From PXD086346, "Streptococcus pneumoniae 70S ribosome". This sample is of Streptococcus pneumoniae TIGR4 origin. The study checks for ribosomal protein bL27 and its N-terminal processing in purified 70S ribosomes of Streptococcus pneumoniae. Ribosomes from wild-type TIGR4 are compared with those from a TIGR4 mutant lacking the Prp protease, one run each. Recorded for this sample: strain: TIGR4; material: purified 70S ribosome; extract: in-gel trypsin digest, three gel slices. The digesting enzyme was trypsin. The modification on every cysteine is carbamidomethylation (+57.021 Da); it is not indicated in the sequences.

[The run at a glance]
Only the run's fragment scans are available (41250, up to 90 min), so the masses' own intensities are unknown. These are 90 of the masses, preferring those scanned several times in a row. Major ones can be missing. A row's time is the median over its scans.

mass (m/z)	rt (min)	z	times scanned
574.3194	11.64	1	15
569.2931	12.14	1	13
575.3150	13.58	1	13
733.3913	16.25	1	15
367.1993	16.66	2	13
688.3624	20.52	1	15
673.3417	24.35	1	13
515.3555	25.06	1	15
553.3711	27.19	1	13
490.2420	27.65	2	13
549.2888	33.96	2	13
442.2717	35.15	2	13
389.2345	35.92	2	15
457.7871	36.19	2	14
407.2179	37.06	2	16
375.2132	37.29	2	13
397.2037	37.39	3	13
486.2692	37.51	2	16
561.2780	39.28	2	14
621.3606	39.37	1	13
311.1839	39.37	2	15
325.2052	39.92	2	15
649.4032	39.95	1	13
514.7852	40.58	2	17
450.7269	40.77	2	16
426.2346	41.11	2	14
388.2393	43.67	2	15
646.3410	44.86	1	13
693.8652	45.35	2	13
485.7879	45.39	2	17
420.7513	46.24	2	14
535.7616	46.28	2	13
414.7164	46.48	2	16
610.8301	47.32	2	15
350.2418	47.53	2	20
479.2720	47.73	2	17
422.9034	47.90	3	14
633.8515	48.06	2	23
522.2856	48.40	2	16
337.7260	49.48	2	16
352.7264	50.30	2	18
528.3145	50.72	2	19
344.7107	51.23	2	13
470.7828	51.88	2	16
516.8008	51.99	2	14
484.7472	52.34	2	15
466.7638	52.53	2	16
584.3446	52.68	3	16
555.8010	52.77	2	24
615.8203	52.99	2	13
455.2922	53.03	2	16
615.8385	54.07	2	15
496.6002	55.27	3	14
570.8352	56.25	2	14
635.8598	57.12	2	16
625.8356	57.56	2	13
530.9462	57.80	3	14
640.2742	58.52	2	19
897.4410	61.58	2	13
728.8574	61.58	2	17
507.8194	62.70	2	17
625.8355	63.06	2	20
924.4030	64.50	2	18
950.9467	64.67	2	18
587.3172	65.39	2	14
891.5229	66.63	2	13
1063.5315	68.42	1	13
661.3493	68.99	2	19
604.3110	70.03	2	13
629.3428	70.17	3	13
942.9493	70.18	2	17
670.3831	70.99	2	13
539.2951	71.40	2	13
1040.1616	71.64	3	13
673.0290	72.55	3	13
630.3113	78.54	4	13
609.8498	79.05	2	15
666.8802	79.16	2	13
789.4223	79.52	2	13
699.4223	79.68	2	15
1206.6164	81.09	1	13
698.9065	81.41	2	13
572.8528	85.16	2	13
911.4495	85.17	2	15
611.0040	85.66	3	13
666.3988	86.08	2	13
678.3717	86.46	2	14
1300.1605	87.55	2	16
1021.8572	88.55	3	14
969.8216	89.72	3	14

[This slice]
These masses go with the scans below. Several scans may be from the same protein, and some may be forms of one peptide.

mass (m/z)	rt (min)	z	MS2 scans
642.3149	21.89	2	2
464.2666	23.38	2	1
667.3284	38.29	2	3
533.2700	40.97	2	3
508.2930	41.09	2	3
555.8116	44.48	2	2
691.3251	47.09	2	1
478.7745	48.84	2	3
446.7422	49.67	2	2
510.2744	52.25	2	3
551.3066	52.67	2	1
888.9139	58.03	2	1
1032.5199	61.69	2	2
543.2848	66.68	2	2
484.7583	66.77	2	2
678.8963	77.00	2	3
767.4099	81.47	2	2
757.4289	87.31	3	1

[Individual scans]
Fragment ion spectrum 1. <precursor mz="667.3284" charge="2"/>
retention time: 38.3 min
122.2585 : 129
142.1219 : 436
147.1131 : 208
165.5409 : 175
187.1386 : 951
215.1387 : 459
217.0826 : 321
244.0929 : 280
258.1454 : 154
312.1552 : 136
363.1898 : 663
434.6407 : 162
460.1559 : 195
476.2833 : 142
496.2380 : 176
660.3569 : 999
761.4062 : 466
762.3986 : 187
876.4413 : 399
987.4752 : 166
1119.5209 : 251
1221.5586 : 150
Explained peaks:
147.1131,y1 +K
363.1898,y3 +SE
660.3569,y6 +PSI
761.4062,y7 +T
876.4413,y8 +D
1119.5209,y10 +DQ
215.1387,b2 +IT
258.1454,y2-18
987.4752,y9-17
312.1552,b3-18
217.0826,int(TD)
244.0929,int(DQ)
Best candidate: ITDQDTPSISEK
Estimated probability: 99%
Lower-ranked matches: none
Protein: ATP-dependent Clp protease ATP-binding subunit ClpE (clpE, P35594)

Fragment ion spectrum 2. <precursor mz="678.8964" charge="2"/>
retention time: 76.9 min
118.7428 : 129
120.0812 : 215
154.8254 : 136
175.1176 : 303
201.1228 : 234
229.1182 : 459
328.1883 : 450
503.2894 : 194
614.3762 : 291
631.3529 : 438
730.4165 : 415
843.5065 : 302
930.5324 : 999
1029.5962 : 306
Explained peaks:
175.1176,y1 +R
503.2894,y5
631.3529,y6 +Q
730.4165,y7 +V
843.5065,y8 +L
930.5324,y9 +S
1029.5962,y10 +V
229.1182,b2 +LD
328.1883,b3 +V
201.1228,a2
Best candidate: LDVVSLVQGTGIR
Estimated probability: 99%
Lower-ranked matches: none
Protein: ATP-dependent Clp protease ATP-binding subunit ClpE (clpE, P35594)

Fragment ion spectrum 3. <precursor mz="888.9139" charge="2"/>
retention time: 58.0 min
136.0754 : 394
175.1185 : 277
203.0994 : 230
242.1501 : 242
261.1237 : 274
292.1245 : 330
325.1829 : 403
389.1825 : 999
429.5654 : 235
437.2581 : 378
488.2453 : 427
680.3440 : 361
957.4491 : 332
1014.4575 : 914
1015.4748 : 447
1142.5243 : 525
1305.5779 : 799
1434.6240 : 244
Explained peaks:
175.1185,y1 +R
437.2581,y3 +YV
680.3440,y5 +QD
957.4491,y7 +NY
1014.4575,y8 +G
1142.5243,y9 +Q
1305.5779,y10 +Y
1434.6240,y11 +E
242.1501,b3 +AGL
325.1829,b4-18
136.0754,imm. Y
Best candidate: AGLTEYQGNYQDYVR
Estimated probability: 99%
Lower-ranked matches: none
Protein: ABC transporter, ATP-binding protein (SP_1553, A0A0H2UR20)

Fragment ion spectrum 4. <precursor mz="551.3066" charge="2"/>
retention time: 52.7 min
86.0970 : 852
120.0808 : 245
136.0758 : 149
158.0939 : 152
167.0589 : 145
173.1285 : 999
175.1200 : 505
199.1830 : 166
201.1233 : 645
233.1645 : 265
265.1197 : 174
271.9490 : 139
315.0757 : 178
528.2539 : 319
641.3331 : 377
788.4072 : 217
Explained peaks:
175.1200,y1 +R
528.2539,y4 +THD
641.3331,y5 +I
788.4072,y6 +F
201.1233,b2 +TV
158.0939,y1-17
173.1285,a2
86.0970,imm. L/I
120.0808,imm. F
Best candidate: TVLFITHDR
Estimated probability: 99%
Lower-ranked matches: none
Protein: ABC transporter, ATP-binding protein (SP_1553, A0A0H2UR20)

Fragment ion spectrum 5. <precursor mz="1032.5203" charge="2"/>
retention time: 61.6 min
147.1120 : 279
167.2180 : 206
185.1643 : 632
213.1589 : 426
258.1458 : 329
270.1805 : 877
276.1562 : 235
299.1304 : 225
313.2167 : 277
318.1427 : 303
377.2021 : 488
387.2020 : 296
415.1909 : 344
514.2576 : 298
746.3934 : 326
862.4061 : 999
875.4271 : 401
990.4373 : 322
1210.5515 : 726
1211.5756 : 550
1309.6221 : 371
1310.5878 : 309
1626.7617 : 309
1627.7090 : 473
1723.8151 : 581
Explained peaks:
147.1120,y1 +K
276.1562,y2 +E
377.2021,y3 +T
746.3934,y7
1210.5515,y11
1309.6221,y12 +V
1626.7617,y15 +PGY
1723.8151,y16 +P
862.4061,y16^2+
213.1589,b2 +LV
270.1805,b3 +G
258.1458,y2-18
185.1643,a2
318.1427,int(PGY)
Best candidate: LVGAPPGYVGYDEAGQLTEK
Estimated probability: 99%
Lower-ranked matches: none
Protein: ATP-dependent Clp protease ATP-binding subunit ClpE (clpE, P35594)

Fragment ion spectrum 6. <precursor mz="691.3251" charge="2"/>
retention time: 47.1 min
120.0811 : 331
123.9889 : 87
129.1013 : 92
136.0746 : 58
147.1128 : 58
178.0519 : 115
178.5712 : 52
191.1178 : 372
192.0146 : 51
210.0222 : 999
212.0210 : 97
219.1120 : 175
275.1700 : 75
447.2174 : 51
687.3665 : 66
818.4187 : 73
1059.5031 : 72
Explained peaks:
147.1128,y1 +K
275.1700,y2 +Q
687.3665,y6
818.4187,y7 +M
219.1120,b2 +AF
129.1013,y1-18
191.1178,a2
120.0811,imm. F
Best candidate: AFETDMANQVQK
Estimated probability: 90%
Lower-ranked matches: none
Protein: ABC transporter, ATP-binding protein (SP_1553, A0A0H2UR20)

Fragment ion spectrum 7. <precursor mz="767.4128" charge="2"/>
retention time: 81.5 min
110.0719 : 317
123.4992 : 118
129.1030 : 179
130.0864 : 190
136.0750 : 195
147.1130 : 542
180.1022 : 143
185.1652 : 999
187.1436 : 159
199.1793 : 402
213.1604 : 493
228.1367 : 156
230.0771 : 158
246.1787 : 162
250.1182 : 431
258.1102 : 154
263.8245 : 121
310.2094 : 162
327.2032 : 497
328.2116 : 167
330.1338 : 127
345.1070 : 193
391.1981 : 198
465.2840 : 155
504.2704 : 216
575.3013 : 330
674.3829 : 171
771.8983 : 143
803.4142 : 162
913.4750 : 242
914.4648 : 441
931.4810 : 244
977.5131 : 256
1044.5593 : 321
Explained peaks:
147.1130,y1 +K
246.1787,y2 +V
504.2704,y4 +EE
575.3013,y5 +A
674.3829,y6 +V
803.4142,y7 +E
931.4810,y8 +Q
1044.5593,y9 +L
213.1604,b2 +VI
327.2032,b3 +N
129.1030,y1-18
130.0864,y1-17
913.4750,y8-18
914.4648,y8-17
185.1652,a2
228.1367,int(IN)
258.1102,int(QE)
391.1981,int(INY)
136.0750,imm. Y
Best candidate: VINYLQEVAEEVK
Estimated probability: 99%
Lower-ranked matches: none
Protein: ABC transporter, ATP-binding protein (SP_1553, A0A0H2UR20)

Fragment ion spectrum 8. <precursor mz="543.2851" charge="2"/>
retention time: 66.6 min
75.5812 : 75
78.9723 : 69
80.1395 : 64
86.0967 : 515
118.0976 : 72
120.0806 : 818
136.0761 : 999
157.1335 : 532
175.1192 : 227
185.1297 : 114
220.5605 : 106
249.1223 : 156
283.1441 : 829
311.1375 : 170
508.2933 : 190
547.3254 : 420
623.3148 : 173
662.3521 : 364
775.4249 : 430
Explained peaks:
175.1192,y1 +R
547.3254,y5
662.3521,y6 +D
775.4249,y7 +L
311.1375,b2 +YF
283.1441,a2
157.1335,int(AL-28)
185.1297,int(AL)
86.0967,imm. L/I
120.0806,imm. F
136.0761,imm. Y
Best candidate: YFLDALSTR
Estimated probability: 99%
Lower-ranked matches: none
Protein: ABC transporter, ATP-binding protein (SP_1553, A0A0H2UR20)

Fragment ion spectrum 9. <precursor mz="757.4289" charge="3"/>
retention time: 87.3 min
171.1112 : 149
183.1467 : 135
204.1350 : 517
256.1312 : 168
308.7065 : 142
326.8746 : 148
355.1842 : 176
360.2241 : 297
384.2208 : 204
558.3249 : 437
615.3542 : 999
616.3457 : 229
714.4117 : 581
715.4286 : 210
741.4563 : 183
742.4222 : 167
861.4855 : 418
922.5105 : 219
Explained peaks:
204.1350,y2 +GK
360.2241,y4 +GV
558.3249,y6 +PT
615.3542,y7 +G
714.4117,y8 +V
861.4855,y9 +F
171.1112,int(GL)
256.1312,int(GTP)
Best candidate: VGLGTPNRPIGSFLFVGPTGVGK
Estimated probability: 90%
Lower-ranked matches: none
Protein: ATP-dependent Clp protease ATP-binding subunit ClpE (clpE, P35594)

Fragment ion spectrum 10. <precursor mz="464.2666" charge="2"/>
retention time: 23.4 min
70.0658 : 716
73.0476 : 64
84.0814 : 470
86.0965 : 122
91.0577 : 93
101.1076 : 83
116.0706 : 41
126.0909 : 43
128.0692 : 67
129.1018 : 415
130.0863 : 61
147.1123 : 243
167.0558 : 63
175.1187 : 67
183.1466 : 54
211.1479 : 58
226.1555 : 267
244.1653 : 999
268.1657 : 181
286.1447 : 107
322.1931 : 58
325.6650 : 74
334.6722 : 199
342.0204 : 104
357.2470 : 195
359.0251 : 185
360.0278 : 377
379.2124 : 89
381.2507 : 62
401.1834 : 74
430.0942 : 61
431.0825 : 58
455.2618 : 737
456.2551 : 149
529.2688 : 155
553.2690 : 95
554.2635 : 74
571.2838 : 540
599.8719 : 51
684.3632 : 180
Explained peaks:
147.1123,y1 +K
244.1653,y2 +P
357.2470,y3 +L
571.2838,b5
286.1447,b5^2+
684.3632,b6 +L
129.1018,y1-18
130.0863,y1-17
226.1555,y2-18
553.2690,b5-18
554.2635,b5-17
455.2618,prec-18^2+
70.0658,imm. P
84.0814,imm. K-17
86.0965,imm. L/I
101.1076,imm. K
Best candidate: VDKNNLPK
Estimated probability: 35%
Lower-ranked matches: none
Protein: DNA mismatch repair protein MutH (A5N45_11340, A0AA44MQS6), if the peptide is right

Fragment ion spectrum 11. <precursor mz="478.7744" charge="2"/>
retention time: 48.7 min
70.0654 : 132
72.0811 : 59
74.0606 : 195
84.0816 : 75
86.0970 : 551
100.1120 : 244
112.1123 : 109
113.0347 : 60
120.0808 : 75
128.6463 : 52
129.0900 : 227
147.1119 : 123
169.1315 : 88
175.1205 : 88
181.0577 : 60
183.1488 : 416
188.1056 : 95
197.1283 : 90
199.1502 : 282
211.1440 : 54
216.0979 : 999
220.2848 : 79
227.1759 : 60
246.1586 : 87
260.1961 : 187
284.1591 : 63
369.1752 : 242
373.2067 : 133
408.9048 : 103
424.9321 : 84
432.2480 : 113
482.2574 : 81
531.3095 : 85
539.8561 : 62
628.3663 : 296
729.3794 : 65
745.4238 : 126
Explained peaks:
147.1119,y1 +K
260.1961,y2 +L
432.2480,y4 +GD
531.3095,y5 +V
628.3663,y6 +P
216.0979,b2 +TN
74.0606,a1
188.1056,a2
169.1315,int(PV-28)
183.1488,int(IP-28)
197.1283,int(PV)
211.1440,int(IP)
369.1752,int(PVGD)
482.2574,int(PVGDL)
70.0654,imm. P
72.0811,imm. V
84.0816,imm. K-17
86.0970,imm. L/I
Best candidate: TNIPVGDLK
Estimated probability: 99%
Lower-ranked matches: none
Protein: ATP-dependent Clp protease ATP-binding subunit ClpE (clpE, P35594)

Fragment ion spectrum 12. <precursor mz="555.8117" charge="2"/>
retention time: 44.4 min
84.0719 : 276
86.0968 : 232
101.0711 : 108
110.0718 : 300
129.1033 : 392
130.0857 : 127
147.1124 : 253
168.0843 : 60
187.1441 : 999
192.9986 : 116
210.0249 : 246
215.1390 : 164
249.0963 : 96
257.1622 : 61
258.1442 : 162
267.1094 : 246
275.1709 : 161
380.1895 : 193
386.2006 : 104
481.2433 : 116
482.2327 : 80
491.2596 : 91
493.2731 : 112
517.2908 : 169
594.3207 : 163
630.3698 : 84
Explained peaks:
147.1124,y1 +K
275.1709,y2 +Q
517.2908,y4 +IE
630.3698,y5 +I
215.1390,b2 +TI
481.2433,b4 +EH
594.3207,b5 +I
129.1033,y1-18
130.0857,y1-17
257.1622,y2-18
258.1442,y2-17
386.2006,y3-18
187.1441,a2
249.0963,int(EH-18)
267.1094,int(EH)
380.1895,int(IEH)
493.2731,int(IEHI)
86.0968,imm. L/I
101.0711,imm. Q
110.0718,imm. H
Best candidate: TIEHIIEQK
Estimated probability: 99%
Lower-ranked matches: none
Protein: ATP-dependent Clp protease ATP-binding subunit ClpE (clpE, P35594)

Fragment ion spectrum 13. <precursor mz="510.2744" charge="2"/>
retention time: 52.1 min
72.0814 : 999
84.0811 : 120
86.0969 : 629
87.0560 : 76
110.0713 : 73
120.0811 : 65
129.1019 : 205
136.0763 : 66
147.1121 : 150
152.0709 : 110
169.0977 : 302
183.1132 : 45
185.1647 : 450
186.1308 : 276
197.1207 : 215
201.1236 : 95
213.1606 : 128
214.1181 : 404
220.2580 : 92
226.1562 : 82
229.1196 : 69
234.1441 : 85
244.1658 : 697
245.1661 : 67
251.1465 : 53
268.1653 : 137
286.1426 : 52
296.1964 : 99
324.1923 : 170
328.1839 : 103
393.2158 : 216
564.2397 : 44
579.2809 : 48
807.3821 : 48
Explained peaks:
147.1121,y1 +K
244.1658,y2 +P
579.2809,y5 +GYD
807.3821,y7 +DL
213.1606,b2 +LV
328.1839,b3 +D
129.1019,y1-18
226.1562,y2-18
185.1647,a2
201.1236,int(DL-28)
229.1196,int(DL)
72.0814,imm. V
84.0811,imm. K-17
86.0969,imm. L/I
136.0763,imm. Y
Best candidate: LVDLGYDPK
Estimated probability: 99%
Lower-ranked matches: none
Protein: ATP-dependent Clp protease ATP-binding subunit ClpE (clpE, P35594)

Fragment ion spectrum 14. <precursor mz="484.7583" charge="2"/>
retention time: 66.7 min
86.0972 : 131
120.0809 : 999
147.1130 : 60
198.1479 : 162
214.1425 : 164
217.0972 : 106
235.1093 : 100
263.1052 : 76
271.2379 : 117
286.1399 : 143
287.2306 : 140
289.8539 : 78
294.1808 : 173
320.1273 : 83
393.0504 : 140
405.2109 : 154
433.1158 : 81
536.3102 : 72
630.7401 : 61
Explained peaks:
147.1130,y1 +K
294.1808,y2 +F
536.3102,y4 +IE
263.1052,b2 +FD
320.1273,b3 +G
405.2109,y3-18
235.1093,a2
286.1399,int(DGI)
86.0972,imm. L/I
120.0809,imm. F
Best candidate: FDGIIEFK
Estimated probability: 99%
Lower-ranked matches: none
Protein: ATP-dependent Clp protease ATP-binding subunit ClpE (clpE, P35594)

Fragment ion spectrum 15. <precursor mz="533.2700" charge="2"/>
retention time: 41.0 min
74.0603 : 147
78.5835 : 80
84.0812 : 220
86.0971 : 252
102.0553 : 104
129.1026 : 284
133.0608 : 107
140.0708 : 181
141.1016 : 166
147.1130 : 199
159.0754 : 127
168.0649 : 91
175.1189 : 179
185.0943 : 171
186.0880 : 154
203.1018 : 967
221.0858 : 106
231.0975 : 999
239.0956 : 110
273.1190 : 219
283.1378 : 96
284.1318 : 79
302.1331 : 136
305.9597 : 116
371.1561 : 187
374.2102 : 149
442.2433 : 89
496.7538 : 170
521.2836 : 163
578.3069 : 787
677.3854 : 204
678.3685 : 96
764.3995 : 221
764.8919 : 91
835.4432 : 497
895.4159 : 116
Explained peaks:
175.1189,y1 +R
374.2102,y4 +GAA
521.2836,y5 +F
578.3069,y6 +G
677.3854,y7 +V
764.3995,y8 +S
835.4432,y9 +A
231.0975,b2 +TE
302.1331,b3 +A
371.1561,b4-18
74.0603,a1
203.1018,a2
159.0754,int(AS)
102.0553,imm. E
Best candidate: TEASVGFGAAR
Estimated probability: 99%
Lower-ranked matches: none
Protein: ATP-dependent Clp protease ATP-binding subunit ClpE (clpE, P35594)

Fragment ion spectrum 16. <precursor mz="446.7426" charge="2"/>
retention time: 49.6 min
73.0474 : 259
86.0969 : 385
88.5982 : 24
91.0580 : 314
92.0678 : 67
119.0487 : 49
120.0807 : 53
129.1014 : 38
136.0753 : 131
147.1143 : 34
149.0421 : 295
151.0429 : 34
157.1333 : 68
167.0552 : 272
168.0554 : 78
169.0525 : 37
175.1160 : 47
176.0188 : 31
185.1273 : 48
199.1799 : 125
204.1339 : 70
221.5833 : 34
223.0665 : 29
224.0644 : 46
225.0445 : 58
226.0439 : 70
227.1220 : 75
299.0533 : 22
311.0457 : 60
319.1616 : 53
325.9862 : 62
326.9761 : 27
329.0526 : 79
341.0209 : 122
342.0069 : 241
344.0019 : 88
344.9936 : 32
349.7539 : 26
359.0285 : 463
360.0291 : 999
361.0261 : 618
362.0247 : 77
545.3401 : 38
Explained peaks: -
Best candidate: no reliable match

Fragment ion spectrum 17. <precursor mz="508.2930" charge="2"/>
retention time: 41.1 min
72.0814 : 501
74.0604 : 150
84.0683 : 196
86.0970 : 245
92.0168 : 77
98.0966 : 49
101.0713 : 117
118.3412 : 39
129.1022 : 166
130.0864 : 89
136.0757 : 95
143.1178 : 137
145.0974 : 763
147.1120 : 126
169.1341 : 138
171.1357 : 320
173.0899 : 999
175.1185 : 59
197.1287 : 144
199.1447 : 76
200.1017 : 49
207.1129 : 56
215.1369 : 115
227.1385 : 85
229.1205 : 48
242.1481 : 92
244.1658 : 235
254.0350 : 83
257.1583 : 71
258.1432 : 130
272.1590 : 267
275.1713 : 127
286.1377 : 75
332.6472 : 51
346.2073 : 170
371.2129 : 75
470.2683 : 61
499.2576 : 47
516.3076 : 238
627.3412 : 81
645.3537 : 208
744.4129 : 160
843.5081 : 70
Explained peaks:
147.1120,y1 +K
275.1713,y2 +Q
346.2073,y3 +A
516.3076,y5 +GL
645.3537,y6 +E
744.4129,y7 +V
843.5081,y8 +V
173.0899,b2 +TA
272.1590,b3 +V
129.1022,y1-18
130.0864,y1-17
257.1583,y2-18
258.1432,y2-17
627.3412,y6-18
74.0604,a1
145.0974,a2
244.1658,a3
199.1447,int(VV)
200.1017,int(AQ)
242.1481,int(GLA)
286.1377,int(VEG)
72.0814,imm. V
86.0970,imm. L/I
101.0713,imm. Q
Best candidate: TAVVEGLAQK
Estimated probability: 99%
Lower-ranked matches: none
Protein: ATP-dependent Clp protease ATP-binding subunit ClpE (clpE, P35594)

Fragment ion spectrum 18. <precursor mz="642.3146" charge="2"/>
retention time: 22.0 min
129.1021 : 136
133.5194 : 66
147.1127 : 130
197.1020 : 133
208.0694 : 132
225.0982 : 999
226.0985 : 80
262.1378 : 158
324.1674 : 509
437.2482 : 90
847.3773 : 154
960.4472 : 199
Explained peaks:
147.1127,y1 +K
262.1378,y2 +D
847.3773,y8
960.4472,y9 +I
225.0982,b2 +SH
324.1674,b3 +V
437.2482,b4 +I
129.1021,y1-18
197.1020,a2
Best candidate: SHVIGQDDAVDK
Estimated probability: 90%
Lower-ranked matches: none
Protein: ATP-dependent Clp protease ATP-binding subunit ClpE (clpE, P35594)

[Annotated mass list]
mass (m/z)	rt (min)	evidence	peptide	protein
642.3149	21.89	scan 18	SHVIGQDDAVDK	clpE
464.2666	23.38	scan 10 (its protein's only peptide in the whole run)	VDKNNLPK (only a guess)	DNA mismatch repair protein MutH (A0AA44MQS6), if the peptide is right (rests on one peptide)
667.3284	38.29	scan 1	ITDQDTPSISEK	clpE
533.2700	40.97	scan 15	TEASVGFGAAR	clpE
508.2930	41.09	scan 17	TAVVEGLAQK	clpE
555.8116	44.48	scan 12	TIEHIIEQK	clpE
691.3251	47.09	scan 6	AFETDMANQVQK	ABC transporter, ATP-binding protein (A0A0H2UR20)
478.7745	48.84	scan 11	TNIPVGDLK	clpE
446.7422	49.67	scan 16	unknown	-
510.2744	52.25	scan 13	LVDLGYDPK	clpE
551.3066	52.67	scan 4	TVLFITHDR	ABC transporter, ATP-binding protein (A0A0H2UR20)
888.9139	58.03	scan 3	AGLTEYQGNYQDYVR	ABC transporter, ATP-binding protein (A0A0H2UR20)
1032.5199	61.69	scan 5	LVGAPPGYVGYDEAGQLTEK	clpE
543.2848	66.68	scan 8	YFLDALSTR	ABC transporter, ATP-binding protein (A0A0H2UR20)
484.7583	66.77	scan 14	FDGIIEFK	clpE
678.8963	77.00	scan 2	LDVVSLVQGTGIR	clpE
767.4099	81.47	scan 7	VINYLQEVAEEVK	ABC transporter, ATP-binding protein (A0A0H2UR20)
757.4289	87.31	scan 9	VGLGTPNRPIGSFLFVGPTGVGK	clpE

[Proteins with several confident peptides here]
- Scans 1, 2, 5, 9, 11, 12, 13, 14, 15, 17 and 18: 11 peptides of ATP-dependent Clp protease ATP-binding subunit ClpE (clpE, P35594). These scans cover residues 165-174, 192-204, 405-434, 450-461, 471-493, 528-547, 607-617, 640-647 and 686-694 of its 752 residues.
- Scans 3, 4, 6, 7 and 8: 5 peptides of ABC transporter, ATP-binding protein (SP_1553, A0A0H2UR20). These scans cover residues 204-221, 228-242, 397-409 and 528-539 of its 623 residues.